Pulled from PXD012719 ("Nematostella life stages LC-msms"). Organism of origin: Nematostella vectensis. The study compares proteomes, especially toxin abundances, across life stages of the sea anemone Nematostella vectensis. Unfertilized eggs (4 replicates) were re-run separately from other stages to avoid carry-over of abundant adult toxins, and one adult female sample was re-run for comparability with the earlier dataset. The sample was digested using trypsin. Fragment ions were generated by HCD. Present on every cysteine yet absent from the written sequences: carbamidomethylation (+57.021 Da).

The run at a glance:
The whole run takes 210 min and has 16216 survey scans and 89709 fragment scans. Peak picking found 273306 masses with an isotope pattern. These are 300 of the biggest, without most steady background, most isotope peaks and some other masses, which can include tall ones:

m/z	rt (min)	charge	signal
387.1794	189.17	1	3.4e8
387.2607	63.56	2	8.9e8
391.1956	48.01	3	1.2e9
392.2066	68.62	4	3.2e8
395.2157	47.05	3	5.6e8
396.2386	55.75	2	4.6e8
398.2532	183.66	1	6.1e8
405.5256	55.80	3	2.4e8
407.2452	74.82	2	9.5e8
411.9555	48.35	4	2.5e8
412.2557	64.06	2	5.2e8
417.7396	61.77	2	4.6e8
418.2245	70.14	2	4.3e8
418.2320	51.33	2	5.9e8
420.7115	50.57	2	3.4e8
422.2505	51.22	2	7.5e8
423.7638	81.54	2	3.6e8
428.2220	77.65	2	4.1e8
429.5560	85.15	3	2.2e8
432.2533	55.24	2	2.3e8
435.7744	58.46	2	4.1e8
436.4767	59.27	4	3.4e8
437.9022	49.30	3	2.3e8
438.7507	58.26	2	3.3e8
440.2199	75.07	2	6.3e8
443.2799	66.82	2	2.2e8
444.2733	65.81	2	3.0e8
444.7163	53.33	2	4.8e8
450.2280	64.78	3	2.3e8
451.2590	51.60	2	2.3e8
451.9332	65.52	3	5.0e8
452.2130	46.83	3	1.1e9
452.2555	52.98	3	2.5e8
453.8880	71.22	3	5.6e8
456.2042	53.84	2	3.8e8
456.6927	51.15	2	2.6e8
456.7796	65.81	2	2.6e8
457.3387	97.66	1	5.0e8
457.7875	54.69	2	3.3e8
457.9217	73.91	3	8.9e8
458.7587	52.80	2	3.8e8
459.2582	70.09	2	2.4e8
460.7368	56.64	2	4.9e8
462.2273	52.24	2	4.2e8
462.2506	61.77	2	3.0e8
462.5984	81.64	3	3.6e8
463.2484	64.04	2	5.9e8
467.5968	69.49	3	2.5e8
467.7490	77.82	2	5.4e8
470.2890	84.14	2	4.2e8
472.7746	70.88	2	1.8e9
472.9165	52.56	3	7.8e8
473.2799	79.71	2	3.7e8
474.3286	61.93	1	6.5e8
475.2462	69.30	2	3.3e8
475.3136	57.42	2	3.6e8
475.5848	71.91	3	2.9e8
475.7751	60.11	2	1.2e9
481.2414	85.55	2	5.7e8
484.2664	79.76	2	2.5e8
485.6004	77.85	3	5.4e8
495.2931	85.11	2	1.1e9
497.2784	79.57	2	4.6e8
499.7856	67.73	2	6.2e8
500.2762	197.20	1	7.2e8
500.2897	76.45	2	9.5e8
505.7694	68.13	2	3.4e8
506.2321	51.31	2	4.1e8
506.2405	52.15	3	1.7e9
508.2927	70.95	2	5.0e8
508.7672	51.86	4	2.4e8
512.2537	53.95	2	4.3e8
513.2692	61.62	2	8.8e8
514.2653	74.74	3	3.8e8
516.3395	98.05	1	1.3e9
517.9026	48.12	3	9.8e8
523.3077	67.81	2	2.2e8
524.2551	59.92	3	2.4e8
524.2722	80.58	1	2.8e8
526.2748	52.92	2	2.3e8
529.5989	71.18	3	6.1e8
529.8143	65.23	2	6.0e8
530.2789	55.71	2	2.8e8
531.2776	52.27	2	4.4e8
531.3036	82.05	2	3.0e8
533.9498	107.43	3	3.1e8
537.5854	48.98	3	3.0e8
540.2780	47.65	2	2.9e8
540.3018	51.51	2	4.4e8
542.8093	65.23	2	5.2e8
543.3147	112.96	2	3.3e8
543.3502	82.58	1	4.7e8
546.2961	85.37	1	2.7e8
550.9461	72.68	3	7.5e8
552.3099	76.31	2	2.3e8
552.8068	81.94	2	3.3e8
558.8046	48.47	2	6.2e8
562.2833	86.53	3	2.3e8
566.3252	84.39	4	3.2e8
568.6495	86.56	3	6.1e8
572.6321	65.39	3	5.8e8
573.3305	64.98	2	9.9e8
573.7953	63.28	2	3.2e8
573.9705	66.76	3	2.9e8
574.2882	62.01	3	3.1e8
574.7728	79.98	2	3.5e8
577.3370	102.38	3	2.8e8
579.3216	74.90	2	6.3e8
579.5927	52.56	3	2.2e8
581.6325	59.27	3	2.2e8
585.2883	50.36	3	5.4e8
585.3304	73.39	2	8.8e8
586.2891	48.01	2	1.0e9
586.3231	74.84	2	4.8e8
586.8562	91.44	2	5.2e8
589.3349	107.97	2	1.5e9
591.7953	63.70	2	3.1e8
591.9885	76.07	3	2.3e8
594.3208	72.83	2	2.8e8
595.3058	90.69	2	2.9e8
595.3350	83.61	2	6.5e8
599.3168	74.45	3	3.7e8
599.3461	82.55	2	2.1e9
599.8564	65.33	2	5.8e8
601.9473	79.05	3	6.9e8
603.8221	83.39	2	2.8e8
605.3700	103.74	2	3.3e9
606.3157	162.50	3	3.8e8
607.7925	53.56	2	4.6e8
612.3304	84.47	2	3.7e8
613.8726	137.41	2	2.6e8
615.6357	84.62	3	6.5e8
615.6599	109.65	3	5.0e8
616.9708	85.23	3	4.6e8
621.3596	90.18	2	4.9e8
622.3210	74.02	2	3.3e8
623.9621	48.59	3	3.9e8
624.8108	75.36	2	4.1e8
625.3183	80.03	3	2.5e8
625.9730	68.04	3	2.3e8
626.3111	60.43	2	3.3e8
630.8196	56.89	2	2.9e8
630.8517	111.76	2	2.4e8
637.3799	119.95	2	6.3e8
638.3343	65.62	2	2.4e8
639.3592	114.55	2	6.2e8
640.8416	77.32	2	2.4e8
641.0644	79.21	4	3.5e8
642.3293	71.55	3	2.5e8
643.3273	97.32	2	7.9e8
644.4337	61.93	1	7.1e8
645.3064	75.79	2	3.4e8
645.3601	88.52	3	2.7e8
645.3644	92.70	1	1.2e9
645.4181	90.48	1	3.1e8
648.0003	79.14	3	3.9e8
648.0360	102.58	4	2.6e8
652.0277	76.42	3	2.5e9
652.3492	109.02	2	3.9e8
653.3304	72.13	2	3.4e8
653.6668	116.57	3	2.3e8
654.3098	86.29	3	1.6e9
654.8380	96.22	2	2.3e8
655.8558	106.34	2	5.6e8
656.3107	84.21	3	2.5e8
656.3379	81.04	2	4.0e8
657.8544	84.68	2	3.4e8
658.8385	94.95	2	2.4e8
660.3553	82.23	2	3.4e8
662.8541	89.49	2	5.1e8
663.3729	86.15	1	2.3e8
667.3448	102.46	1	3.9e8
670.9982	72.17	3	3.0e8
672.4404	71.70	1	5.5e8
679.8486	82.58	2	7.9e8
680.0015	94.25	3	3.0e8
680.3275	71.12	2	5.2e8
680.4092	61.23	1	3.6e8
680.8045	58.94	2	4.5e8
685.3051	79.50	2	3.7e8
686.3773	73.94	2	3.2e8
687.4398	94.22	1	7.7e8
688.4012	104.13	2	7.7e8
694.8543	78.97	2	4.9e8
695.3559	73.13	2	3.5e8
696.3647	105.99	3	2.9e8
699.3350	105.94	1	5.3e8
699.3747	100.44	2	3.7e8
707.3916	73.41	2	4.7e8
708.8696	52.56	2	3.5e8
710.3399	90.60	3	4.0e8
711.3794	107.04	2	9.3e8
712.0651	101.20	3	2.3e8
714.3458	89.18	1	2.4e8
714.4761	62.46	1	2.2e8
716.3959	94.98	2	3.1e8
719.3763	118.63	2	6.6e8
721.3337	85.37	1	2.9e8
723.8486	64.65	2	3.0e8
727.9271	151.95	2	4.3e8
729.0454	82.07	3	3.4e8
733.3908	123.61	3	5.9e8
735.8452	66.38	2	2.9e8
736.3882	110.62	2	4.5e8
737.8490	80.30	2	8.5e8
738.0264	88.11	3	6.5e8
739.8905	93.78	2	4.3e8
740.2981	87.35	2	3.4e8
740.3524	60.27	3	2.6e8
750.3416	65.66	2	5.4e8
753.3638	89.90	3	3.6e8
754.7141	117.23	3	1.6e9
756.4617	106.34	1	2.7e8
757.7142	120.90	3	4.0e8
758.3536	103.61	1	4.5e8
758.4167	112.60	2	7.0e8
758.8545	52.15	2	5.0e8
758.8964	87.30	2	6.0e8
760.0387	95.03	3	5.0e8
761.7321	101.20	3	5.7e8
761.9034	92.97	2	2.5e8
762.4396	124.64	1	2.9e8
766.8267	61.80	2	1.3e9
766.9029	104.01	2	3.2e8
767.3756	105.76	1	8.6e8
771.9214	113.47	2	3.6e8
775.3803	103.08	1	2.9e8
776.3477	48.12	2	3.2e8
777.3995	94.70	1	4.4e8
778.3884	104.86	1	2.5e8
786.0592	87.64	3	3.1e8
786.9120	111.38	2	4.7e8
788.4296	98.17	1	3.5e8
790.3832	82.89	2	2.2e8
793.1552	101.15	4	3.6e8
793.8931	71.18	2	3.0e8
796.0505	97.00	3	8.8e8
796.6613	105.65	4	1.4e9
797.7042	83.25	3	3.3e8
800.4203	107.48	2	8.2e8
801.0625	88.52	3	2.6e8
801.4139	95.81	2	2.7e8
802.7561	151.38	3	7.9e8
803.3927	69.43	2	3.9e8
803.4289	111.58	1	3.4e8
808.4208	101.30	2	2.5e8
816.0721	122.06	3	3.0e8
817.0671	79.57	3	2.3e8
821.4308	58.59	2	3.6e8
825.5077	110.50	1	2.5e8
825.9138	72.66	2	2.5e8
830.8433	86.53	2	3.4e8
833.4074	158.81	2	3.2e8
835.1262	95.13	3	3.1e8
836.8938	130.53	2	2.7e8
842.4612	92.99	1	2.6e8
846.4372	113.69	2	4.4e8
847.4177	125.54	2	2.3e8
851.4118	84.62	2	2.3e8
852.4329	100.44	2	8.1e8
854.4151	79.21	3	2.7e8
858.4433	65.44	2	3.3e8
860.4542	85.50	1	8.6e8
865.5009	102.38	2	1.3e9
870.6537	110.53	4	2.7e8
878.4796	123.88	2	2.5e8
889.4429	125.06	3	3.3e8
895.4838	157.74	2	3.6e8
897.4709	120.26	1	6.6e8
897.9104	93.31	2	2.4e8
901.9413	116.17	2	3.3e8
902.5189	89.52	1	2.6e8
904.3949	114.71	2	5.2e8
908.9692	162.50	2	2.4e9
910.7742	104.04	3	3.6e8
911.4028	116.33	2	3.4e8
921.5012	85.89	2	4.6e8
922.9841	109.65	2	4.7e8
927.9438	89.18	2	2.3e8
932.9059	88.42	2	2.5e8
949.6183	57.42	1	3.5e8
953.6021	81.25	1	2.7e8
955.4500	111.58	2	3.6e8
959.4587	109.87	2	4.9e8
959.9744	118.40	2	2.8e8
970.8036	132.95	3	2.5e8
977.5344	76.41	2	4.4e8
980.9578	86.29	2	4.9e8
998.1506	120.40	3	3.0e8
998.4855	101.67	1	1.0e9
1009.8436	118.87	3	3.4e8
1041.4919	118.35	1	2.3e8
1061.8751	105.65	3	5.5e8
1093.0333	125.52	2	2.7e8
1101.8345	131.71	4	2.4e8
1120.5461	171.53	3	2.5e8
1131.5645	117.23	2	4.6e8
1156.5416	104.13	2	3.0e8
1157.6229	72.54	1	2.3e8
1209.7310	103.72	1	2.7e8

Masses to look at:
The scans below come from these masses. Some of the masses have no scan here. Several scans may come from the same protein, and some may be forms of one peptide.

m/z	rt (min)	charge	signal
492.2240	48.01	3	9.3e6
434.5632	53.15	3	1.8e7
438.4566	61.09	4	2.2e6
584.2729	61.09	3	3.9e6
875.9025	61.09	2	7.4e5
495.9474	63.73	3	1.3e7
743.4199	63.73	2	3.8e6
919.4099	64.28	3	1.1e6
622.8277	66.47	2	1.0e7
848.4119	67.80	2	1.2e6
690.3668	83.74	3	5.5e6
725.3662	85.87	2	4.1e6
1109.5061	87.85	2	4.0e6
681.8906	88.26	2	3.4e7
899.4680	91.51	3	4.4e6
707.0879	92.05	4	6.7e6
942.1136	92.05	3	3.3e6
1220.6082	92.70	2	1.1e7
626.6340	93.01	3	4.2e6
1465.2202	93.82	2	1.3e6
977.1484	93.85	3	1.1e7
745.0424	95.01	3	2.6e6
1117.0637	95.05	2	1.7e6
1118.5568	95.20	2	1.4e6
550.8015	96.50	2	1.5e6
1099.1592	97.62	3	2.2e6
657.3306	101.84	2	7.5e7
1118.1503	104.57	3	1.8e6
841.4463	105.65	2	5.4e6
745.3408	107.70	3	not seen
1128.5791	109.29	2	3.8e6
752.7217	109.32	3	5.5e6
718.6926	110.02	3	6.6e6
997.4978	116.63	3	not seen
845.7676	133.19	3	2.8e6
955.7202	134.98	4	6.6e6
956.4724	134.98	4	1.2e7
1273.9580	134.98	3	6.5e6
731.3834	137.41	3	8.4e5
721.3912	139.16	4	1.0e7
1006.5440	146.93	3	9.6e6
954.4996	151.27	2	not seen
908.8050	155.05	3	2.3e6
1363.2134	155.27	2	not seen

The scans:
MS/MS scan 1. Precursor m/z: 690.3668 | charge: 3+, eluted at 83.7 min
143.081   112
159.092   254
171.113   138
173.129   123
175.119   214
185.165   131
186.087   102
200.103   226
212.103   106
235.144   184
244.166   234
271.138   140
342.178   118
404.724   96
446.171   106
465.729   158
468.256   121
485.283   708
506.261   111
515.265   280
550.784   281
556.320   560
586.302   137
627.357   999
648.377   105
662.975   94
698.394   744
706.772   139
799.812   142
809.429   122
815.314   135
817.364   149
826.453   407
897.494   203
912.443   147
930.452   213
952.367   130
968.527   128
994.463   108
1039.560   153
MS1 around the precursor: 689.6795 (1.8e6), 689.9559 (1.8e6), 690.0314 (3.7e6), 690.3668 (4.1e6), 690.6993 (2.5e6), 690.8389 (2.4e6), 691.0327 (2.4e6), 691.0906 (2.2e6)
Labelled peaks: 175.119 [y1] | 485.283 [y4] | 556.320 [y5] | 627.357 [y6] | 698.394 [y7] | 826.453 [y8] | 897.494 [y9] | 968.527 [y10] | 1039.560 [y11] | 817.364 [b8] | 930.452 [b9] | 468.256 [y4-NH3] | 809.429 [y8-NH3] | 912.443 [b9-H2O] | 143.081 [internal AA] | 171.113 [internal VA] | 186.087 [internal GQ] | 200.103 [internal AQ] | 271.138 [internal AAQ] | 342.178 [internal AAAQ]
Putative peptide: EATGQTTQLVAAAQAAAPVNR isolated at M+1 - very strong

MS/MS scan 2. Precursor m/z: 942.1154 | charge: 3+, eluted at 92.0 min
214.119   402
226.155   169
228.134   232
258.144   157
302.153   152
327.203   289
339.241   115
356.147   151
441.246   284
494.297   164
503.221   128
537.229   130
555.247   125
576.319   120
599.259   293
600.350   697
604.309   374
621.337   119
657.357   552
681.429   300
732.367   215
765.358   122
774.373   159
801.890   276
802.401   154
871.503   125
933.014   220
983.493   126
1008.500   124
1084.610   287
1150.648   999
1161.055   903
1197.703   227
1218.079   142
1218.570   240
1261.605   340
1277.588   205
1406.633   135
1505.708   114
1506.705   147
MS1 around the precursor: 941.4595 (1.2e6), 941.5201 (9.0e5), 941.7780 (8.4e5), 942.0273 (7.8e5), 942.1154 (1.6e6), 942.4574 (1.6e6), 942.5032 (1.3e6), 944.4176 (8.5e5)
Labelled peaks: 1277.588 [y11] | 1406.633 [y12] | 1505.708 [y13] | 983.493 [y17 2+] | 1161.055 [y20 2+] | 1218.079 [y21 2+] | 1261.605 [y22 2+] | 302.153 [b3] | 503.221 [b5] | 258.144 [y2-H2O] | 356.147 [internal PEE] | 1218.570 [y21 2+ iso1] | 1506.705 [y13 iso1]
Putative peptide: MGISNPEEFSLLVEGKDDEKEEAEK isolated at M+1 - strong

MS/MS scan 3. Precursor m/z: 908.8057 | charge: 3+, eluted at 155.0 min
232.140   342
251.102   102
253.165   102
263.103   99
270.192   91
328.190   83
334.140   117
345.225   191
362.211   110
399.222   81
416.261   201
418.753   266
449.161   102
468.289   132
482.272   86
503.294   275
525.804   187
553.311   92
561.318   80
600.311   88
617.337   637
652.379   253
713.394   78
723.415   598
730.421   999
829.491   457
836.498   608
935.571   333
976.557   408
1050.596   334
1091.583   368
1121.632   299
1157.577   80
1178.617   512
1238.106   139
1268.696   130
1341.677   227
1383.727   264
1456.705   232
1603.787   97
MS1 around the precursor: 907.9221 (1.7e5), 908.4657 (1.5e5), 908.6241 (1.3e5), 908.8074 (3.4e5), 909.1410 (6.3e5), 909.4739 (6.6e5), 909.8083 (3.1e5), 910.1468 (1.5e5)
Labelled peaks: 232.140 [y2] | 345.225 [y3] | 416.261 [y4] | 503.294 [y5] | 617.337 [y6] | 730.421 [y7] | 829.491 [y8] | 976.557 [y9] | 1091.583 [y10] | 1178.617 [y11] | 1341.677 [y12] | 1456.705 [y13] | 1603.787 [y14] | 270.192 [b2] | 482.272 [b4] | 553.311 [b5] | 652.379 [b6] | 723.415 [b7] | 362.211 [b7 2+] | 836.498 [b8] | 418.753 [b8 2+] | 935.571 [b9] | 468.289 [b9 2+] | 1050.596 [b10] | 525.804 [b10 2+] | 1121.632 [b11] | 561.318 [b11 2+] | 1268.696 [b12] | 1383.727 [b13] | 600.311 [y6-NH3] | 713.394 [y7-NH3] | 253.165 [b2-NH3] | 251.102 [internal YS] | 263.103 [internal FD] | 334.140 [internal DAF] | 399.222 [internal ALVD]
Putative peptide: IRPDAVALVDAFDYSDFVLNSALGR - very strong

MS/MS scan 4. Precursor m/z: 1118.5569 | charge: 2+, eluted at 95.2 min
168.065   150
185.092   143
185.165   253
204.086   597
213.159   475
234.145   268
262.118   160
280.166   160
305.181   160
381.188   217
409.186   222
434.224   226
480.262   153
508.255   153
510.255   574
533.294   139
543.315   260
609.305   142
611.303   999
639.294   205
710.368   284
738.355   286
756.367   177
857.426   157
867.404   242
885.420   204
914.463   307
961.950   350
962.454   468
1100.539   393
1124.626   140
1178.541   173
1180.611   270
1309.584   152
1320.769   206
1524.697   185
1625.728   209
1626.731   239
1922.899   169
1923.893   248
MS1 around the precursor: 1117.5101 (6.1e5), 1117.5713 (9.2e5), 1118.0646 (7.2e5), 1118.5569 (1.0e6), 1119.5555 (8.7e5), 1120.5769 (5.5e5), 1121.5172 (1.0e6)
Labelled peaks: 305.181 [y3] | 434.224 [y4] | 533.294 [y5] | 1178.541 [y10] | 1309.584 [y11] | 1524.697 [y13] | 1625.728 [y14] | 1922.899 [y17] | 961.950 [y17 2+] | 213.159 [b2] | 185.165 [a2] | 962.454 [y17 2+ iso1] | 1626.731 [y14 iso1] | 1923.893 [y17 iso1]
Putative peptide: LVVPSITSQMCQ(+0.98)EQVVESAK isolated at M+2 - very weak; alternatively LVVPSITSQMCQEQ(+0.98)VVESAK isolated at M+2 - very weak

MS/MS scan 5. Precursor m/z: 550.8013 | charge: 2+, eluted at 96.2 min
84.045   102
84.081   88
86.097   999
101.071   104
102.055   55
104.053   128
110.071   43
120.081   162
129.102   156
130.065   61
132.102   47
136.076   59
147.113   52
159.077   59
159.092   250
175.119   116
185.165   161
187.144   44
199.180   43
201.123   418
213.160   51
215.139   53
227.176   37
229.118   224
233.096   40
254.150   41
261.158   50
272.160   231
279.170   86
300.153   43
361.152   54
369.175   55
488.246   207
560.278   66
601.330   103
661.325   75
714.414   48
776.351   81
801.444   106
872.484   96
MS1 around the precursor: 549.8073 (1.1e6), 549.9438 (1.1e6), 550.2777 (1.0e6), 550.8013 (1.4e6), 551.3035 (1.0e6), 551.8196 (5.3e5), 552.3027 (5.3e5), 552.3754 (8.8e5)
Labelled peaks: 175.119 [y1] | 488.246 [y4] | 601.330 [y5] | 714.414 [y6] | 801.444 [y7] | 872.484 [y8] | 229.118 [b2] | 300.153 [b3] | 369.175 [b4-H2O] | 201.123 [a2] | 272.160 [a3] | 159.077 [internal AS] | 199.180 [internal LI-CO] | 227.176 [internal LI] | 84.045 [imm E-H2O] | 86.097 [imm L/I] | 102.055 [imm E]
Putative peptide: DLASLIPSER - very strong

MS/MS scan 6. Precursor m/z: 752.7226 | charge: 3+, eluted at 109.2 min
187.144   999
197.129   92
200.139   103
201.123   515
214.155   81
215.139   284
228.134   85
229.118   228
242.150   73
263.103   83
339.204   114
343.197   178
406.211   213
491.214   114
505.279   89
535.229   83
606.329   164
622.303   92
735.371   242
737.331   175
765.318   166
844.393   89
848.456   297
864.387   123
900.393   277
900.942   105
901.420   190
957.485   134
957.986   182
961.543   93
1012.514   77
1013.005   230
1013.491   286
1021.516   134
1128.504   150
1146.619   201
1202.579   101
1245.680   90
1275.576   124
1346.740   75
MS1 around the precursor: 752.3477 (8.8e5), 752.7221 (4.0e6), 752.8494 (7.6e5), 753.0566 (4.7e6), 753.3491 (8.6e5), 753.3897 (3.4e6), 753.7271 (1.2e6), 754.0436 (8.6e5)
Labelled peaks: 406.211 [y3] | 505.279 [y4] | 606.329 [y5] | 735.371 [y6] | 848.456 [y7] | 961.543 [y8] | 1146.619 [y10] | 1245.680 [y11] | 1346.740 [y12] | 900.942 [y16 2+] | 957.485 [y17 2+] | 1021.516 [y18 2+] | 215.139 [b2] | 343.197 [b3] | 1012.514 [y18-H2O 2+] | 1013.005 [y18-NH3 2+] | 197.129 [b2-H2O] | 187.144 [a2] | 201.123 [internal TV] | 214.155 [internal LQ-CO] | 229.118 [internal ID] | 242.150 [internal LQ] | 957.986 [y17 2+ iso1]
Putative peptide: TLQIDDSHTVGQILETVCVK - very strong

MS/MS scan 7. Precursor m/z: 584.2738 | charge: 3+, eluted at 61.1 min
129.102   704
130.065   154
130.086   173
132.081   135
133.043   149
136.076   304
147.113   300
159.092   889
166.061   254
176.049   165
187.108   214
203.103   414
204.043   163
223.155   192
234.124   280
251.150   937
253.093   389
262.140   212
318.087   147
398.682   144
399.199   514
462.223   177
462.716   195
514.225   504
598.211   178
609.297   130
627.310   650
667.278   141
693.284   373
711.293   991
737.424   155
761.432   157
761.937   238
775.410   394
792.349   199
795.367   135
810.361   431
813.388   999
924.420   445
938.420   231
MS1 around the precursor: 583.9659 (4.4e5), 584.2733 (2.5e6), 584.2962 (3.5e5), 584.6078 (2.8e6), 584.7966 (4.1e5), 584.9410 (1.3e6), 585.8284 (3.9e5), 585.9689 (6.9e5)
Labelled peaks: 147.113 [y1] | 262.140 [y2] | 399.199 [y3] | 514.225 [y4] | 627.310 [y5] | 813.388 [y6] | 251.150 [b2] | 711.293 [b6] | 810.361 [b7] | 938.420 [b8] | 129.102 [y1-H2O] | 130.086 [y1-NH3] | 609.297 [y5-H2O] | 398.682 [y6-NH3 2+] | 924.420 [y7-NH3] | 462.223 [y7-H2O 2+] | 462.716 [y7-NH3 2+] | 693.284 [b6-H2O] | 792.349 [b7-H2O] | 223.155 [a2] | 253.093 [internal DH] | 159.092 [imm W]
Putative peptide: LHTEDDVQWLDHDK - very strong

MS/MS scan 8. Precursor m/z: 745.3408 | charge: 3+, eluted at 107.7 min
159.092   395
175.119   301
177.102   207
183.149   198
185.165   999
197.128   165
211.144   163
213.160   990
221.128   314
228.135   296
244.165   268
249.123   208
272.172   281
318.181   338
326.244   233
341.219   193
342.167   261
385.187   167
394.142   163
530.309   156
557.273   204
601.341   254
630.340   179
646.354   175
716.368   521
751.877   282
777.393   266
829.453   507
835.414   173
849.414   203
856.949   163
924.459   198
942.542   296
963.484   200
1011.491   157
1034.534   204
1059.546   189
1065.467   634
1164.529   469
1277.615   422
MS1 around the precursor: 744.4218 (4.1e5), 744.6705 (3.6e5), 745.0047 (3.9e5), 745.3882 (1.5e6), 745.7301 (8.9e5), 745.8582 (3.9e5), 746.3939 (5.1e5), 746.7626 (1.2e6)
Labelled peaks: 175.119 [y1] | 530.309 [y5] | 601.341 [y6] | 716.368 [y7] | 829.453 [y8] | 942.542 [y9]
Putative peptide: GACDPDSENMNVLIDAAQGVR isolated at M+2 - strong

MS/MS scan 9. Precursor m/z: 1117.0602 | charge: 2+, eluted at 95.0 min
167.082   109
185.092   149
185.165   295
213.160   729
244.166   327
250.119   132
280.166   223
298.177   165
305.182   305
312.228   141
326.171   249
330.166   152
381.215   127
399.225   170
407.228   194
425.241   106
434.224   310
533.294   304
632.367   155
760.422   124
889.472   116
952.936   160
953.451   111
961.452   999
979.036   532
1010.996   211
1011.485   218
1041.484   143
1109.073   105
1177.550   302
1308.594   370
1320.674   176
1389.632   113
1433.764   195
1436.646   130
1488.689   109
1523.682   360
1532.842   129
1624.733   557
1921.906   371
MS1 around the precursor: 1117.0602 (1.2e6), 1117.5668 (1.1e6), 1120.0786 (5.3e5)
Labelled peaks: 305.182 [y3] | 434.224 [y4] | 533.294 [y5] | 632.367 [y6] | 760.422 [y7] | 889.472 [y8] | 1177.550 [y10] | 1308.594 [y11] | 1436.646 [y12] | 1523.682 [y13] | 1624.733 [y14] | 1921.906 [y17] | 961.452 [y17 2+] | 1010.996 [y18 2+] | 213.160 [b2] | 312.228 [b3] | 952.936 [y17-NH3 2+] | 185.165 [a2] | 167.082 [internal PS-H2O] | 185.092 [internal PS] | 280.166 [internal PSI-H2O] | 298.177 [internal PSI] | 399.225 [internal PSIT]
Putative peptide: LVVPSITSQMCQEQVVESAK - very strong

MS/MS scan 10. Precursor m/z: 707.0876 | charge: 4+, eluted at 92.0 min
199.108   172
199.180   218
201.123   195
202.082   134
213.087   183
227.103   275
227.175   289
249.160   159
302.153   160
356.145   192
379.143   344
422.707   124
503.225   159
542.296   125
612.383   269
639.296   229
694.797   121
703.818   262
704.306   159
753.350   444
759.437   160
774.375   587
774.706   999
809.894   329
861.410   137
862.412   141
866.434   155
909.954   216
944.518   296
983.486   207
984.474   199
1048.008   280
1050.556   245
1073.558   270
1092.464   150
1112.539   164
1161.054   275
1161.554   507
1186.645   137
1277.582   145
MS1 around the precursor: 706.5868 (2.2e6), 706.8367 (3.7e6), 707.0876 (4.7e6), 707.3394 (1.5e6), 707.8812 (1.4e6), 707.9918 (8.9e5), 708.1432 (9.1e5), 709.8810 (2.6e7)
Labelled peaks: 862.412 [y7] | 1277.582 [y11] | 639.296 [y11 2+] | 703.818 [y12 2+] | 753.350 [y13 2+] | 809.894 [y14 2+] | 909.954 [y16 2+] | 983.486 [y17 2+] | 1048.008 [y18 2+] | 1112.539 [y19 2+] | 1161.054 [y20 2+] | 774.375 [y20 3+] | 302.153 [b3] | 503.225 [b5] | 1092.464 [b10] | 866.434 [b16 2+] | 422.707 [y7-H2O 2+] | 199.108 [internal PE-CO] | 199.180 [internal LL-CO] | 201.123 [internal IS] | 202.082 [internal SN] | 227.103 [internal PE] | 227.175 [internal LL] | 356.145 [internal PEE] | 774.706 [y20 3+ iso1] | 1161.554 [y20 2+ iso1]
Putative peptide: MGISNPEEFSLLVEGKDDEKEEAEK isolated at M+2 - very strong

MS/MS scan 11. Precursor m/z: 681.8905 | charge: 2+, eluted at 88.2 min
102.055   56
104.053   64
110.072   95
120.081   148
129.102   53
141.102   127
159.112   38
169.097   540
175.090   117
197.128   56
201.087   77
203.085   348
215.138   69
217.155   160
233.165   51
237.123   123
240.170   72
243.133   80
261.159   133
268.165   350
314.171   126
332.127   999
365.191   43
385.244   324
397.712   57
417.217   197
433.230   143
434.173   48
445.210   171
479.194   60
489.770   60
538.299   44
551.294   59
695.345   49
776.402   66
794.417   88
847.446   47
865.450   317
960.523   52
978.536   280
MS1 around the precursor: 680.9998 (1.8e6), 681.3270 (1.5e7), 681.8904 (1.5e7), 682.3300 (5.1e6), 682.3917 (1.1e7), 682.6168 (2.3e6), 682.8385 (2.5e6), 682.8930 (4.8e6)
Labelled peaks: 217.155 [y2] | 385.244 [y4] | 365.191 [b4] | 551.294 [b6] | 695.345 [b8] | 794.417 [b9] | 397.712 [b9 2+] | 865.450 [b10] | 433.230 [b10 2+] | 978.536 [b11] | 489.770 [b11 2+] | 538.299 [b12 2+] | 776.402 [b9-H2O] | 847.446 [b10-H2O] | 960.523 [b11-H2O] | 129.102 [a2] | 268.165 [internal PAV] | 110.072 [imm H]
Putative peptide: VGHASVGSVALPAVV - very strong

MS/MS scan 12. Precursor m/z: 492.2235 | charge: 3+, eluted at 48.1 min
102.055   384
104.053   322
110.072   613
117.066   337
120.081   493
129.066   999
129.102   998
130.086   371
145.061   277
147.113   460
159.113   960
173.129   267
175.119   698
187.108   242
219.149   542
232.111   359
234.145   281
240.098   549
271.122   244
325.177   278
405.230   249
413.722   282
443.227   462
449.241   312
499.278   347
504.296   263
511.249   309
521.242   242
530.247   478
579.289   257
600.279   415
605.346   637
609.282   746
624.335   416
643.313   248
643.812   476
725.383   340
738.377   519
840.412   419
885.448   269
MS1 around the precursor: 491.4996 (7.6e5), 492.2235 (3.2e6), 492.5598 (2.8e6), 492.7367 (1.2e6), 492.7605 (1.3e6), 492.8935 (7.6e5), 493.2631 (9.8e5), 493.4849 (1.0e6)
Labelled peaks: 175.119 [y1] | 405.230 [y3] | 504.296 [y4] | 605.346 [y5] | 530.247 [y9 2+] | 609.282 [y11 2+] | 725.383 [y6-NH3] | 521.242 [y9-H2O 2+] | 600.279 [y11-H2O 2+] | 240.098 [b2-H2O] | 102.055 [a1] | 104.053 [imm M] | 110.072 [imm H]
Putative peptide: EQGTDDSHTVVMR - very strong

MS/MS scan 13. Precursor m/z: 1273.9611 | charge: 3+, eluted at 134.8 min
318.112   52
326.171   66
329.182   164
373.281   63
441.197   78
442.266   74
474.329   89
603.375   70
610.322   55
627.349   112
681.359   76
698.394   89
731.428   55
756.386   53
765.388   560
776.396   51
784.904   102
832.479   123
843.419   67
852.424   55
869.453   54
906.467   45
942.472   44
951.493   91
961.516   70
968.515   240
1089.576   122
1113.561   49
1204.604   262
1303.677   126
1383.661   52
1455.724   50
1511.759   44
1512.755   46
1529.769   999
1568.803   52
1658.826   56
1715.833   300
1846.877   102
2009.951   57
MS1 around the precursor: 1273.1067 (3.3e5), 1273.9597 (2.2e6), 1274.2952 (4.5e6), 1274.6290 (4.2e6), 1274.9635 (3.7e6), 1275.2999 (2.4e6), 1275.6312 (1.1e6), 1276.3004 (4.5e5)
Labelled peaks: 373.281 [y3] | 474.329 [y4] | 603.375 [y5] | 731.428 [y6] | 832.479 [y7] | 961.516 [y8] | 1089.576 [y9] | 1204.604 [y10] | 1303.677 [y11] | 1529.769 [y13] | 765.388 [y13 2+] | 1658.826 [y14] | 1715.833 [y15] | 1846.877 [y16] | 2009.951 [y17] | 329.182 [b3] | 442.266 [b4] | 627.349 [b6] | 869.453 [b9] | 968.515 [b10] | 1455.724 [b16] | 1568.803 [b17] | 1511.759 [y13-H2O] | 1512.755 [y13-NH3] | 756.386 [y13-H2O 2+] | 610.322 [b6-NH3] | 681.359 [b7-NH3] | 852.424 [b9-NH3] | 951.493 [b10-NH3] | 318.112 [internal MGE] | 326.171 [internal PEV] | 441.197 [internal PEVD]
Putative peptide: SQLLNAAGNVGSSGAQLLEYMGEPEVDQETQETLLK - very strong

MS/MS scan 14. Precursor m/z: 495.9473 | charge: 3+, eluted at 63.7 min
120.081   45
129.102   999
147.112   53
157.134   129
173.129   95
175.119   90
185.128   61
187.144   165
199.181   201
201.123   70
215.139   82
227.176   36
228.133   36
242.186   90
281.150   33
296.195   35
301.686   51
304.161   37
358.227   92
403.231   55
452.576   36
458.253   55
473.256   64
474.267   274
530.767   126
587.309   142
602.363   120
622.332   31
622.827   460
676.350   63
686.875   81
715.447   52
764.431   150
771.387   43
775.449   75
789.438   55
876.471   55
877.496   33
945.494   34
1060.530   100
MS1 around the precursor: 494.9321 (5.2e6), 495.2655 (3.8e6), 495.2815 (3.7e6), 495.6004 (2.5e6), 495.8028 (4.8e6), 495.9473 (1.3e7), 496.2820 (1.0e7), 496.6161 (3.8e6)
Labelled peaks: 175.119 [y1] | 304.161 [y2] | 403.231 [y3] | 474.267 [y4] | 602.363 [y5] | 301.686 [y5 2+] | 715.447 [y6] | 358.227 [y6 2+] | 945.494 [y8] | 473.256 [y8 2+] | 1060.530 [y9] | 530.767 [y9 2+] | 587.309 [y10 2+] | 622.827 [y11 2+] | 686.875 [y12 2+] | 458.253 [y12 3+] | 242.186 [b2] | 771.387 [b7] | 296.195 [b3-NH3] | 157.134 [internal AL-CO] | 185.128 [internal AL]
Putative peptide: LKALDDDLKAVER - very strong

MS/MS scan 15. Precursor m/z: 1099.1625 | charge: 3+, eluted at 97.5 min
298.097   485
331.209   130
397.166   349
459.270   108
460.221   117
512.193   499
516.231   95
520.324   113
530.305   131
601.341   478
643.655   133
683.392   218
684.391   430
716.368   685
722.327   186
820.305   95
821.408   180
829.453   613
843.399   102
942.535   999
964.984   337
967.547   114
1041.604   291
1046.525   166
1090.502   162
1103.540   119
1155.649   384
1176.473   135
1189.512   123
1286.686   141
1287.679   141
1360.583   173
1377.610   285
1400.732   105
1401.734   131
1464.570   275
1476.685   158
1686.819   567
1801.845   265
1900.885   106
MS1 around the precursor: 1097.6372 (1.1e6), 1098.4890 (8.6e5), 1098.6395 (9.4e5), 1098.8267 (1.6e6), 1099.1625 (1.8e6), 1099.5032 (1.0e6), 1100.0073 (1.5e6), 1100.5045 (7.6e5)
Labelled peaks: 331.209 [y3] | 459.270 [y4] | 530.305 [y5] | 601.341 [y6] | 716.368 [y7] | 829.453 [y8] | 942.535 [y9] | 1041.604 [y10] | 1155.649 [y11] | 1286.686 [y12] | 1400.732 [y13] | 516.231 [b5] | 1189.512 [b12] | 1464.570 [b14] | 1287.679 [y12 iso1] | 1401.734 [y13 iso1]
Putative peptide: AVEDTEGACKGACDPDSENMNVLIDAAQGVR isolated at M+3 - strong

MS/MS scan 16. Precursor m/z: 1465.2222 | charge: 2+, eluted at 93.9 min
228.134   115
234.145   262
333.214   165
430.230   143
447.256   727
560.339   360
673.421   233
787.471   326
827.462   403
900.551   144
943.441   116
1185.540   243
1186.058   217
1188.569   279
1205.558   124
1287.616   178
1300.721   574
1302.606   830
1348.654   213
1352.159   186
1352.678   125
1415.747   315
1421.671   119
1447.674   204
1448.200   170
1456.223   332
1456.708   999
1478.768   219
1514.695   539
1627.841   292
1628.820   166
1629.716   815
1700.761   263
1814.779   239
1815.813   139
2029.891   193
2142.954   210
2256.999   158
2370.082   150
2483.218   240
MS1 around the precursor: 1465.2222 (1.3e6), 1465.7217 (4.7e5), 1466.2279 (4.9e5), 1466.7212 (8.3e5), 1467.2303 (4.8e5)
Labelled peaks: 234.145 [y2] | 333.214 [y3] | 447.256 [y4] | 560.339 [y5] | 673.421 [y6] | 787.471 [y7] | 900.551 [y8] | 1300.721 [y12] | 1415.747 [y13] | 1627.841 [y15] | 1287.616 [y23 2+] | 827.462 [b7] | 1188.569 [b10] | 1302.606 [b11] | 1514.695 [b13] | 1629.716 [b14] | 1700.761 [b15] | 1814.779 [b16] | 2029.891 [b18] | 2142.954 [b19] | 2256.999 [b20] | 2370.082 [b21] | 1185.540 [b21 2+] | 2483.218 [b22] | 1348.654 [b24 2+] | 430.230 [y4-NH3] | 1456.223 [parent-H2O 2+] | 1456.708 [parent-NH3 2+] | 228.134 [internal LN]
Putative peptide: LLESLRDCSNNPDDANSQLNLINVSK - very strong

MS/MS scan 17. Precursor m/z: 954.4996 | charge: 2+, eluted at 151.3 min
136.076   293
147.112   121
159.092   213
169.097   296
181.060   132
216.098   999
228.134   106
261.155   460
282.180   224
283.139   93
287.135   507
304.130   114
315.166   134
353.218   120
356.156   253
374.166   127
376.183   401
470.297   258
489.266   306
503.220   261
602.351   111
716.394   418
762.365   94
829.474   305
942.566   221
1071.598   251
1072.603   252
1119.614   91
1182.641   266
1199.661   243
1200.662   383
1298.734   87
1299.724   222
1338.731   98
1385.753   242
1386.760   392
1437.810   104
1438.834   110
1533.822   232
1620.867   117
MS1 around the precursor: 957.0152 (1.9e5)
Labelled peaks: 147.112 [y1] | 261.155 [y3] | 376.183 [y4] | 489.266 [y5] | 602.351 [y6] | 716.394 [y7] | 829.474 [y8] | 942.566 [y9] | 1071.598 [y10] | 1199.661 [y11] | 1298.734 [y12] | 1385.753 [y13] | 216.098 [b2] | 287.135 [b3] | 374.166 [b4] | 1182.641 [y11-NH3] | 356.156 [b4-H2O] | 503.220 [b5-H2O] | 228.134 [internal VQ] | 315.166 [internal SVQ] | 1072.603 [y10 iso1] | 1200.662 [y11 iso1] | 1386.760 [y13 iso1]
Putative peptide: SQASFSVQELINLLDGGK isolated at M+2 - strong; alternatively SQASFSVQ(+0.98)ELINLLDGGK isolated at M+1 - very weak
The 1 Da shift has two readings: isotope or deamidation.

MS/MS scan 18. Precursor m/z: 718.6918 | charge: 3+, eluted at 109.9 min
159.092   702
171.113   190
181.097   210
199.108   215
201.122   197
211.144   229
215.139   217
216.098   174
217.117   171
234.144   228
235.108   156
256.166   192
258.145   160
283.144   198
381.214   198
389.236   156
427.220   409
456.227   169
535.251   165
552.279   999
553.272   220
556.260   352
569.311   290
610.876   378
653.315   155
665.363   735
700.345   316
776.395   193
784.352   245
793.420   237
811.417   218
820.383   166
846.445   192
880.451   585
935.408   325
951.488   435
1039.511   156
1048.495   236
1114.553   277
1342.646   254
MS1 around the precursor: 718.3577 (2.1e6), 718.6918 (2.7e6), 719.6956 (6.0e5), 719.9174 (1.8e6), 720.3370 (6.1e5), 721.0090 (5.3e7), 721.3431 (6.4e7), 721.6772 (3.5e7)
Labelled peaks: 234.144 [y2] | 381.214 [y3] | 552.279 [y5] | 665.363 [y6] | 793.420 [y7] | 880.451 [y8] | 951.488 [y9] | 1114.553 [y10] | 1342.646 [y12] | 256.166 [b3] | 811.417 [b8] | 1039.511 [b10] | 217.117 [y2-NH3] | 535.251 [y5-NH3] | 776.395 [y7-NH3] | 171.113 [internal LG] | 181.097 [internal PT-H2O] | 199.108 [internal PT] | 211.144 [internal LP] | 215.139 [internal TI] | 216.098 [internal SQ] | 235.108 [internal YA] | 427.220 [internal PTID] | 556.260 [internal PTIDE] | 653.315 [internal PTIDEP]
Putative peptide: AALPTIDEPMYASQLGNFSK isolated at M+1 - very strong

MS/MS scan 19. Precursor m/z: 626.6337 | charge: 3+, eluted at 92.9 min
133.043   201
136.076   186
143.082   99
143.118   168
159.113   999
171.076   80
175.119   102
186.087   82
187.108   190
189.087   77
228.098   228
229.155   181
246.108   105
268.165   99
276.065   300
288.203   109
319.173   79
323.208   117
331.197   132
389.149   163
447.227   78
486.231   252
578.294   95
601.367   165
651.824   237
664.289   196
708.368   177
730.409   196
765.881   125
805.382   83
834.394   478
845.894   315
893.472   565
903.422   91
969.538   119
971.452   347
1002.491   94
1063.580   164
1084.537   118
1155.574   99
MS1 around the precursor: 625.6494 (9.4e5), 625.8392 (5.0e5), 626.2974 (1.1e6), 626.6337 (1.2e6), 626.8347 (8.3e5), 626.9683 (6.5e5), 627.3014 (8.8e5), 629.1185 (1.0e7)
Labelled peaks: 175.119 [y1] | 319.173 [y3] | 664.289 [y6] | 834.394 [y8] | 971.452 [y9] | 486.231 [y9 2+] | 1084.537 [y10] | 1155.574 [y11] | 578.294 [y11 2+] | 651.824 [y12 2+] | 708.368 [y13 2+] | 765.881 [y14 2+] | 845.894 [y15 2+] | 187.108 [b2] | 159.113 [a2] | 276.065 [internal CD] | 389.149 [internal CDI] | 447.227 [internal DIFA] | 133.043 [imm C(cam)]
Putative peptide: SVCDIFALHGISEESGR isolated at M+1 - very strong

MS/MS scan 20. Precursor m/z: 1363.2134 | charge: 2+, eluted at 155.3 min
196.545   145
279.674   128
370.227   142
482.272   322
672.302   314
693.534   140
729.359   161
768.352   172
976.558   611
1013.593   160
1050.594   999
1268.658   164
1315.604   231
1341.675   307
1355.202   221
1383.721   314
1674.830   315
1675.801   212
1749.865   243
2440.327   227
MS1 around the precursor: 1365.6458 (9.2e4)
Labelled peaks: 976.558 [y9] | 1341.675 [y12] | 1674.830 [y15] | 482.272 [b4] | 1050.594 [b10] | 1383.721 [b13]
Putative peptide: IRPDAVALVDAFDYSDFVLNSALGR isolated at M+1 - weak

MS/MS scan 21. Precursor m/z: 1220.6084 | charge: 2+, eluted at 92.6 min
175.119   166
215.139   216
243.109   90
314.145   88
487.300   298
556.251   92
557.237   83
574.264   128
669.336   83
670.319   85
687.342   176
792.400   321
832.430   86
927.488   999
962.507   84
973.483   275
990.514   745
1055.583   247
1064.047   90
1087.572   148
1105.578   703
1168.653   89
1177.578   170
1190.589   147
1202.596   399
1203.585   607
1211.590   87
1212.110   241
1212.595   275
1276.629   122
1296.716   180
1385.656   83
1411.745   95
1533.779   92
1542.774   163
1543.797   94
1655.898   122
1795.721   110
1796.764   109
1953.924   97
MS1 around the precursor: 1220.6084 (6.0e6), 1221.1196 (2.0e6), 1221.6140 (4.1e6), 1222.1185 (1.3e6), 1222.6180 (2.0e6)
Labelled peaks: 175.119 [y1] | 487.300 [y4] | 927.488 [y8] | 1055.583 [y9] | 1168.653 [y10] | 1296.716 [y11] | 1411.745 [y12] | 1542.774 [y13] | 1655.898 [y14] | 1064.047 [y18 2+] | 243.109 [b2] | 314.145 [b3] | 1385.656 [b12] | 1953.924 [b17] | 1211.590 [parent-H2O 2+] | 1212.110 [parent-NH3 2+]
Putative peptide: NQASQQQLMDQLKPVEDQIAR - strong

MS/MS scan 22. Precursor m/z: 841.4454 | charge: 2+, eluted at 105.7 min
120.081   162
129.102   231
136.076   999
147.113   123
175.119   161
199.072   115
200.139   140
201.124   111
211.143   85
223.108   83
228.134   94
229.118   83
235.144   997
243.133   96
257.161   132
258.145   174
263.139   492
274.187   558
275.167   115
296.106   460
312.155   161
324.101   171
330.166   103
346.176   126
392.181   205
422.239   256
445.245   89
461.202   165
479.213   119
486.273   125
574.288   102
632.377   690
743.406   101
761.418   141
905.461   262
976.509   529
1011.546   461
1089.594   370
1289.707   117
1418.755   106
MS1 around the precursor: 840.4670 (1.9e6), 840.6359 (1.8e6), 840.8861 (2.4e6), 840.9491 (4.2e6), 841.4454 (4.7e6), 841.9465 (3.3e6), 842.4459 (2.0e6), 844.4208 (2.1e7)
Labelled peaks: 147.113 [y1] | 422.239 [y3] | 632.377 [y5] | 761.418 [y6] | 445.245 [y7 2+] | 976.509 [y8] | 1089.594 [y9] | 1289.707 [y11] | 1418.755 [y12] | 263.139 [b2] | 392.181 [b3] | 479.213 [b4] | 129.102 [y1-H2O] | 257.161 [y2-H2O] | 258.145 [y2-NH3] | 743.406 [y6-H2O] | 461.202 [b4-H2O] | 574.288 [b5-H2O] | 235.144 [a2] | 201.124 [internal SL] | 211.143 [internal PL] | 229.118 [internal VE] | 312.155 [internal ESL-H2O] | 330.166 [internal ESL] | 486.273 [internal PLFQ] | 120.081 [imm F] | 136.076 [imm Y]
Putative peptide: YVESLLSQEPLFQK isolated at M+1 - very strong

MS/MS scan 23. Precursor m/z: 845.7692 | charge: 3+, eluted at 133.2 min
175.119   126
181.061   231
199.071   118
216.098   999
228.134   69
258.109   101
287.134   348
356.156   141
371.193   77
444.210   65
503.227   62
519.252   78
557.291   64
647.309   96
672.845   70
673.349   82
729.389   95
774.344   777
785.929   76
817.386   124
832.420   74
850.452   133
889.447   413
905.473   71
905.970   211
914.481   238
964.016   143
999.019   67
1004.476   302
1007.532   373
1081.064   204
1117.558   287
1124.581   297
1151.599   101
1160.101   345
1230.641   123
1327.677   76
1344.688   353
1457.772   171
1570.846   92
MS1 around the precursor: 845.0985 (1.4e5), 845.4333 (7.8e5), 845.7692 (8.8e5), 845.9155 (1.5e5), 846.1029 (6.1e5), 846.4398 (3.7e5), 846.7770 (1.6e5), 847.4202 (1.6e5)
Labelled peaks: 175.119 [y1] | 519.252 [y4] | 647.309 [y5] | 832.420 [y7] | 889.447 [y8] | 1004.476 [y9] | 1117.558 [y10] | 1230.641 [y11] | 1344.688 [y12] | 672.845 [y12 2+] | 1457.772 [y13] | 729.389 [y13 2+] | 1570.846 [y14] | 785.929 [y14 2+] | 850.452 [y15 2+] | 914.481 [y16 2+] | 964.016 [y17 2+] | 1007.532 [y18 2+] | 1081.064 [y19 2+] | 1124.581 [y20 2+] | 1160.101 [y21 2+] | 216.098 [b2] | 287.134 [b3] | 905.473 [y16-H2O 2+] | 905.970 [y16-NH3 2+] | 999.019 [y18-NH3 2+] | 199.071 [b2-NH3] | 356.156 [b4-H2O] | 503.227 [b5-H2O] | 817.386 [b8-H2O] | 228.134 [internal VQ] | 258.109 [internal QE] | 371.193 [internal QEL] | 444.210 [internal SVQE] | 673.349 [y12 2+ iso1]
Putative peptide: SQASFSVQELINLLDGGKQNTER isolated at M+1 - very strong

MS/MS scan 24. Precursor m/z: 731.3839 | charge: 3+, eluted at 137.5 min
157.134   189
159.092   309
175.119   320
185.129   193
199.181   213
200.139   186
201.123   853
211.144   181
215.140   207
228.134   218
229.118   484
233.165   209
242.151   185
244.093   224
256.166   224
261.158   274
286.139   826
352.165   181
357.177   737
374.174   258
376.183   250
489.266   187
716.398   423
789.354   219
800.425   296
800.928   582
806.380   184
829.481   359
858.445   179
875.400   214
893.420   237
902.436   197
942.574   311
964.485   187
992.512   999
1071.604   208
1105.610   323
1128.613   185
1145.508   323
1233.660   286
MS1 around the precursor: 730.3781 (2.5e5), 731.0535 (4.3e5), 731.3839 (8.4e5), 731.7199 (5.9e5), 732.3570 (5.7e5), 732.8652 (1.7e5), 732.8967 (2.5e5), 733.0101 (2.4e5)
Labelled peaks: 261.158 [y3] | 376.183 [y4] | 489.266 [y5] | 716.398 [y7] | 829.481 [y8] | 942.574 [y9] | 1071.604 [y10] | 806.380 [b7] | 893.420 [b8] | 789.354 [b7-NH3] | 875.400 [b8-H2O] | 286.139 [internal LDG] | 357.177 [internal VQE]
Putative peptide: ERSQASFSVQELINLLDGGK isolated at M+1 - strong

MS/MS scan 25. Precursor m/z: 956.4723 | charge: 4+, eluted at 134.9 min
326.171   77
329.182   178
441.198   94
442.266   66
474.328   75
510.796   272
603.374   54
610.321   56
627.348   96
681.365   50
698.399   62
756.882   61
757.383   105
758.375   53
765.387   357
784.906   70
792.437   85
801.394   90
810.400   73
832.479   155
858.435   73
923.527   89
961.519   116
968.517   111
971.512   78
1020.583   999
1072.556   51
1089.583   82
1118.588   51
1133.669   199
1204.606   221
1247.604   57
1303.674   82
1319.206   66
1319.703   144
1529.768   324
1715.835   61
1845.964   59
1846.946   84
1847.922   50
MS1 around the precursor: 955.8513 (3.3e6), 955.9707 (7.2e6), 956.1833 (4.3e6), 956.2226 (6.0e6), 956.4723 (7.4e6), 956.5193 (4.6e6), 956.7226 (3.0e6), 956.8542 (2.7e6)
Labelled peaks: 474.328 [y4] | 603.374 [y5] | 832.479 [y7] | 961.519 [y8] | 1089.583 [y9] | 1204.606 [y10] | 1303.674 [y11] | 1529.768 [y13] | 765.387 [y13 2+] | 1715.835 [y15] | 329.182 [b3] | 442.266 [b4] | 627.348 [b6] | 968.517 [b10] | 1072.556 [y9-NH3] | 756.882 [y13-NH3 2+] | 610.321 [b6-NH3] | 326.171 [internal PEV] | 441.198 [internal PEVD] | 757.383 [y13-NH3 2+ iso1]
Putative peptide: SQLLNAAGNVGSSGAQLLEYMGEPEVDQETQETLLK isolated at M+3 - strong

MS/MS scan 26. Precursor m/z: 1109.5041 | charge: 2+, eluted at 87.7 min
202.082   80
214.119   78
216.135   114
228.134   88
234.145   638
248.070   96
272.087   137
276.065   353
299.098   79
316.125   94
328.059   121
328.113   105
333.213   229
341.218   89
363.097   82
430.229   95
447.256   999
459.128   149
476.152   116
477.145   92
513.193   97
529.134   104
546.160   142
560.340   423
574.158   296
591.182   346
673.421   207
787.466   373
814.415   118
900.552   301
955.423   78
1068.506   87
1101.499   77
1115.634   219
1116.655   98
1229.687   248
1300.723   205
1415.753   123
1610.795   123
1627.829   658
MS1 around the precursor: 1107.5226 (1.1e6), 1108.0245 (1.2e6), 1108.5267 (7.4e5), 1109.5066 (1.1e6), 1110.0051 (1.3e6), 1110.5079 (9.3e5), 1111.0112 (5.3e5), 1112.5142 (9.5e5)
Relative to scan 16, this peptide measures about 711.44 Da lighter. The peaks in common include scan 16's y4, y5, y6, y7, y8, y12, y13 and y15. Moved by the same mass: that scan's b10 to 477.145 (b4 here), b11 to 591.182 (b5 here).
Labelled peaks: 234.145 [y2] | 333.213 [y3] | 447.256 [y4] | 560.340 [y5] | 673.421 [y6] | 787.466 [y7] | 900.552 [y8] | 1115.634 [y10] | 1229.687 [y11] | 1300.723 [y12] | 1415.753 [y13] | 1627.829 [y15] | 814.415 [y15 2+] | 276.065 [b2] | 363.097 [b3] | 477.145 [b4] | 591.182 [b5] | 216.135 [y2-H2O] | 430.229 [y4-NH3] | 1610.795 [y15-NH3] | 459.128 [b4-H2O] | 574.158 [b5-NH3] | 248.070 [a2] | 202.082 [internal SN] | 214.119 [internal NV] | 228.134 [internal LN] | 316.125 [internal SNN] | 328.113 [internal PDD] | 341.218 [internal LNL] | 476.152 [internal CSNN] | 513.193 [internal PDDAN]
Putative peptide: DCSNNPDDANSQLNLINVSK - very strong

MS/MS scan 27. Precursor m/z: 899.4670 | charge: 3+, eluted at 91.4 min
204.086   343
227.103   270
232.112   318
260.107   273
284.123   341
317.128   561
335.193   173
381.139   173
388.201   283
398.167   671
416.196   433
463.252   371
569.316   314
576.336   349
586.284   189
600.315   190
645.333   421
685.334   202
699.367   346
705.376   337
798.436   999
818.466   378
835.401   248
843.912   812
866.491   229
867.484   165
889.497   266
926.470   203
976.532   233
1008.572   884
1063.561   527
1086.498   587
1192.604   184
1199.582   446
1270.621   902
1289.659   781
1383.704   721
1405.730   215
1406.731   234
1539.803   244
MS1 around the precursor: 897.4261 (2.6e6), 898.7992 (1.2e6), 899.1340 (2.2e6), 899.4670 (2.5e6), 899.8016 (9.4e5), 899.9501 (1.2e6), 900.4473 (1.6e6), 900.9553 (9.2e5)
Labelled peaks: 335.193 [y3] | 463.252 [y5] | 576.336 [y6] | 705.376 [y7] | 818.466 [y8] | 889.497 [y9] | 976.532 [y10] | 1063.561 [y11] | 1192.604 [y12] | 1289.659 [y13] | 645.333 [y13 2+] | 843.912 [y17 2+] | 586.284 [b6] | 699.367 [b7] | 798.436 [b8] | 1008.572 [b10] | 1405.730 [b14] | 835.401 [y17-NH3 2+] | 227.103 [internal PE] | 284.123 [internal PGE] | 398.167 [internal PGEN] | 1406.731 [b14 iso1]
Putative peptide: AAEEGKLVPLPGENPESSALELGATSK isolated at M+2 - very strong

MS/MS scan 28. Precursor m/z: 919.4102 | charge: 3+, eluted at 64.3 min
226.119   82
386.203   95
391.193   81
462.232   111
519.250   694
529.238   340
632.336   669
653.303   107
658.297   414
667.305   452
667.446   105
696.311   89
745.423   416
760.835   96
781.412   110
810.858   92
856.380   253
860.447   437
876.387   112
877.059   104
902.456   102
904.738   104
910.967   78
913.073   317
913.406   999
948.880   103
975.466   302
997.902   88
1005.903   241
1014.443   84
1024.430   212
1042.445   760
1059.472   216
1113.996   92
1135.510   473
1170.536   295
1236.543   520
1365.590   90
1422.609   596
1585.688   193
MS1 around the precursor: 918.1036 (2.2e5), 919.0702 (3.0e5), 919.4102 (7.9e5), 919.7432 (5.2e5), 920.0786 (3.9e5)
Labelled peaks: 391.193 [y3] | 462.232 [y4] | 519.250 [y5] | 632.336 [y6] | 745.423 [y7] | 860.447 [y8] | 975.466 [y9] | 1135.510 [y10] | 1236.543 [y11] | 1365.590 [y12] | 1422.609 [y13] | 1585.688 [y14] | 1113.996 [y20 2+] | 529.238 [b5] | 856.380 [b8] | 913.406 [b9] | 1042.445 [b10] | 1170.536 [b11] | 667.305 [b12 2+] | 810.858 [b15 2+] | 1005.903 [b18 2+] | 1024.430 [b10-H2O] | 658.297 [b12-H2O 2+] | 1014.443 [a10] | 913.073 [parent-H2O 3+]
Putative peptide: EGGERPTEGEKYGETCDDILGATDR isolated at M+1 - very strong

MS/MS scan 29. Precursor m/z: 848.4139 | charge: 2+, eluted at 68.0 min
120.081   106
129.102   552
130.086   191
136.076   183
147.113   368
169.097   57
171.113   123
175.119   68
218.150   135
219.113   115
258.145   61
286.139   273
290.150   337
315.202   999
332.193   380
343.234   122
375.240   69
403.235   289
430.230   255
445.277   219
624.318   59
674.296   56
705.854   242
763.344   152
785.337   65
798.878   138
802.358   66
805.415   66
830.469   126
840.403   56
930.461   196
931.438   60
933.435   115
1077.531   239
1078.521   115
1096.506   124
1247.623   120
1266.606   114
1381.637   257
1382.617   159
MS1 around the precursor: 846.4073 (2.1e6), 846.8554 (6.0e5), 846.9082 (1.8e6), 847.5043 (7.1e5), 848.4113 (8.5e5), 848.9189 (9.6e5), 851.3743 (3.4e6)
Labelled peaks: 147.113 [y1] | 218.150 [y2] | 315.202 [y3] | 430.230 [y4] | 674.296 [y6] | 802.358 [y7] | 930.461 [y8] | 1077.531 [y9] | 1247.623 [y11] | 624.318 [y11 2+] | 705.854 [y12 2+] | 798.878 [y14 2+] | 171.113 [b2] | 286.139 [b3] | 1266.606 [b11] | 1381.637 [b12] | 129.102 [y1-H2O] | 130.086 [y1-NH3] | 785.337 [y7-NH3] | 258.145 [a3] | 169.097 [internal PA] | 120.081 [imm F] | 136.076 [imm Y]
Putative peptide: VADYGLFKQEDDPAK - very strong

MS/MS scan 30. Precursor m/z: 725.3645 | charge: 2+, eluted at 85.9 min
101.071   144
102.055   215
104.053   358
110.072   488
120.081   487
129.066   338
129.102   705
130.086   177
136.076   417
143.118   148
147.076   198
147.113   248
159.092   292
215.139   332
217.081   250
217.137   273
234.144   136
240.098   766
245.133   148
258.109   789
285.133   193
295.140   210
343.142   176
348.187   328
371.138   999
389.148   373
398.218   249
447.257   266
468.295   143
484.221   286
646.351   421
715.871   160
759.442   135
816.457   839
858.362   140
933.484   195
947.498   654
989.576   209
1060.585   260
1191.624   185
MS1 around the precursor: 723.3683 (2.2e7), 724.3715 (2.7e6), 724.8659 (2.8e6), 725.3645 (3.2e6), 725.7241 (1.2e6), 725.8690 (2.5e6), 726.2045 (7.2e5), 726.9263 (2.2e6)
Labelled peaks: 147.113 [y1] | 234.144 [y2] | 348.187 [y3] | 447.257 [y4] | 646.351 [y6] | 759.442 [y7] | 816.457 [y8] | 947.498 [y9] | 1060.585 [y10] | 1191.624 [y11] | 258.109 [b2] | 389.148 [b3] | 129.102 [y1-H2O] | 130.086 [y1-NH3] | 240.098 [b2-H2O] | 371.138 [b3-H2O] | 484.221 [b4-H2O] | 102.055 [a1] | 217.137 [internal ML-CO] | 245.133 [internal ML] | 101.071 [imm Q] | 104.053 [imm M]
Putative peptide: EQMLMGLAQVNSK isolated at M+1 - very strong

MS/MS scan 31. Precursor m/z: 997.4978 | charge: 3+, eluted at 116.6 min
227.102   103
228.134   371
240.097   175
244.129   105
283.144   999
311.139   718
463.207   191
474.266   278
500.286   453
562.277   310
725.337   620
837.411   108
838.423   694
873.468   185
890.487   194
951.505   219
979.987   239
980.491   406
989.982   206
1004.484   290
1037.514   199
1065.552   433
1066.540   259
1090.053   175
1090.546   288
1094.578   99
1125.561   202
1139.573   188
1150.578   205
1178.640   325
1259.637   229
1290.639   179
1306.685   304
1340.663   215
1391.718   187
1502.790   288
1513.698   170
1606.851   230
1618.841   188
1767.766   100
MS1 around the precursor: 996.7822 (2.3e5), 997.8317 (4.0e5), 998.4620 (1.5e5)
Labelled peaks: 463.207 [y3] | 562.277 [y4] | 725.337 [y5] | 838.423 [y6] | 951.505 [y7] | 1065.552 [y8] | 1178.640 [y9] | 1306.685 [y10] | 1502.790 [y12] | 873.468 [y14 2+] | 1340.663 [y22 2+] | 311.139 [b2] | 283.144 [a2] | 228.134 [internal VQ] | 244.129 [internal KD]
Putative peptide: YFYSDQNVDIKDPVQLNLLYVQCR - strong

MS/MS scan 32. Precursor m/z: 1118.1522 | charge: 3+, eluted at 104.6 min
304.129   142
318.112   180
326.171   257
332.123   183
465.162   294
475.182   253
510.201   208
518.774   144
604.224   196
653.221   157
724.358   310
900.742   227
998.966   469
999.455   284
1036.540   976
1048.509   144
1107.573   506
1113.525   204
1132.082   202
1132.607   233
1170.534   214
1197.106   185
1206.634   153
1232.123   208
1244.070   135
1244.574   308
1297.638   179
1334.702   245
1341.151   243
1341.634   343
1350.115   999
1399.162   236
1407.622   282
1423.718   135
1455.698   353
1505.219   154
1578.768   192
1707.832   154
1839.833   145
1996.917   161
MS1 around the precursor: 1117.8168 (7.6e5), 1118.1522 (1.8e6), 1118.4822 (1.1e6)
Labelled peaks: 724.358 [y6] | 1036.540 [y9] | 518.774 [y9 2+] | 1107.573 [y10] | 1206.634 [y11] | 1334.702 [y12] | 1578.768 [y14] | 1707.832 [y15] | 1996.917 [y18] | 998.966 [y18 2+] | 1048.509 [y19 2+] | 1170.534 [y21 2+] | 1244.070 [y22 2+] | 1350.115 [y24 2+] | 1407.622 [y25 2+] | 318.112 [b3] | 653.221 [b6] | 465.162 [internal EGYD] | 475.182 [internal DPDF] | 604.224 [internal PDFDE] | 1244.574 [y22 2+ iso1]
Putative peptide: GMEGYDPDFDEVSAMEEDQVAPSKGTYLDR isolated at M+1 - strong

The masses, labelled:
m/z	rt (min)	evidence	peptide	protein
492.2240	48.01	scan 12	EQGTDDSHTVVMR	Talin (A7RL15)
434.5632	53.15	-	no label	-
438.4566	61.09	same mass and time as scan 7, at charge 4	LHTEDDVQWLDHDK	Talin (A7RL15)
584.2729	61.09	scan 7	LHTEDDVQWLDHDK	Talin (A7RL15)
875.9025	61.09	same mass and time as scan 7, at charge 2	LHTEDDVQWLDHDK	Talin (A7RL15)
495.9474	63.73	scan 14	LKALDDDLKAVER	Talin (A7RL15)
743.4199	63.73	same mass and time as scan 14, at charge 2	LKALDDDLKAVER	Talin (A7RL15)
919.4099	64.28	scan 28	EGGERPTEGEKYGETCDDILGATDR isolated at M+1	Talin (A7RL15)
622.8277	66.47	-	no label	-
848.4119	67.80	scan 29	VADYGLFKQEDDPAK	Talin (A7RL15)
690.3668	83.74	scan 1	EATGQTTQLVAAAQAAAPVNR isolated at M+1	Talin (A7RL15)
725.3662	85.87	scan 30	EQMLMGLAQVNSK isolated at M+1	Acyl-coenzyme A oxidase (A7SI32)
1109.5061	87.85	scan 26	DCSNNPDDANSQLNLINVSK	Talin (A7RL15)
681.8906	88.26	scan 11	VGHASVGSVALPAVV	Talin (A7RL15)
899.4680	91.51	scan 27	AAEEGKLVPLPGENPESSALELGATSK isolated at M+2	Talin (A7RL15)
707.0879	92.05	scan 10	MGISNPEEFSLLVEGKDDEKEEAEK isolated at M+2	Talin (A7RL15)
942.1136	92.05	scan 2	MGISNPEEFSLLVEGKDDEKEEAEK isolated at M+1	Talin (A7RL15)
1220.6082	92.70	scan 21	NQASQQQLMDQLKPVEDQIAR	Talin (A7RL15)
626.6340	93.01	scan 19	SVCDIFALHGISEESGR isolated at M+1	Acyl-coenzyme A oxidase (A7SI32)
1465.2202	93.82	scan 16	LLESLRDCSNNPDDANSQLNLINVSK	Talin (A7RL15)
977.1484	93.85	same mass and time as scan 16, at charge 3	LLESLRDCSNNPDDANSQLNLINVSK	Talin (A7RL15)
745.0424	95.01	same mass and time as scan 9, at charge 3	LVVPSITSQMCQEQVVESAK	Talin (A7RL15)
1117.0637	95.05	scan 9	LVVPSITSQMCQEQVVESAK	Talin (A7RL15)
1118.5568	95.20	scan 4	LVVPSITSQMCQ(+0.98)EQVVESAK isolated at M+2 (only a guess)	Talin (A7RL15), if the peptide is right
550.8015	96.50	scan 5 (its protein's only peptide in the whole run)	DLASLIPSER	26S proteasome non-ATPase regulatory subunit 5 (A7SP09) (rests on one peptide)
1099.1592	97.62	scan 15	AVEDTEGACKGACDPDSENMNVLIDAAQGVR isolated at M+3	Talin (A7RL15)
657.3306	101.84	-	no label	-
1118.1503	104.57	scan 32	GMEGYDPDFDEVSAMEEDQVAPSKGTYLDR isolated at M+1	Talin (A7RL15)
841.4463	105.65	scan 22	YVESLLSQEPLFQK isolated at M+1	Acyl-coenzyme A oxidase (A7SI32)
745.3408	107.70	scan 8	GACDPDSENMNVLIDAAQGVR isolated at M+2	Talin (A7RL15)
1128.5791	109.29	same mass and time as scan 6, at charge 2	TLQIDDSHTVGQILETVCVK	Talin (A7RL15)
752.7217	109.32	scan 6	TLQIDDSHTVGQILETVCVK	Talin (A7RL15)
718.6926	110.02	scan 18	AALPTIDEPMYASQLGNFSK isolated at M+1	Talin (A7RL15)
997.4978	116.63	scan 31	YFYSDQNVDIKDPVQLNLLYVQCR	Talin (A7RL15)
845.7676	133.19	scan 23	SQASFSVQELINLLDGGKQNTER isolated at M+1	Acyl-coenzyme A oxidase (A7SI32)
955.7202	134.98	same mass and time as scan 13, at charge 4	SQLLNAAGNVGSSGAQLLEYMGEPEVDQETQETLLK	Talin (A7RL15)
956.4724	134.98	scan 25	SQLLNAAGNVGSSGAQLLEYMGEPEVDQETQETLLK isolated at M+3	Talin (A7RL15)
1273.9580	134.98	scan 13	SQLLNAAGNVGSSGAQLLEYMGEPEVDQETQETLLK	Talin (A7RL15)
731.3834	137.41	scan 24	ERSQASFSVQELINLLDGGK isolated at M+1	Acyl-coenzyme A oxidase (A7SI32)
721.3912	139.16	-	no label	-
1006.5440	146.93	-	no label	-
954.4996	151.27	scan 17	SQASFSVQELINLLDGGK isolated at M+2	Acyl-coenzyme A oxidase (A7SI32)
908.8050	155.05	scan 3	IRPDAVALVDAFDYSDFVLNSALGR	Acyl-coenzyme A oxidase (A7SI32)
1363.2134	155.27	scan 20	IRPDAVALVDAFDYSDFVLNSALGR isolated at M+1 (uncertain)	Acyl-coenzyme A oxidase (A7SI32), if the peptide is right

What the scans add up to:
- Scans 1, 2, 6, 7, 8, 9, 10, 11, 12, 13, 14, 15, 16, 18, 21, 25, 26, 27, 28, 29, 31 and 32: 20 peptides of Talin (NEMVEDRAFT_v1g159935, A7RL15). These scans cover residues 45-59, 100-144, 176-189, 193-205, 208-231, 415-444, 449-463, 651-686, 738-757, 762-792, 804-828, 940-1007, 1022-1041 and 1073-1112 of its 2506 residues. Scan 4 may belong here too.
- Scans 3, 17, 19, 22, 23, 24 and 30: 7 peptides of Acyl-coenzyme A oxidase (NEMVEDRAFT_v1g170851, A7SI32). These scans cover residues 8-32, 35-48, 250-262, 557-573 and 599-623 of its 662 residues. Scan 20 may belong here too.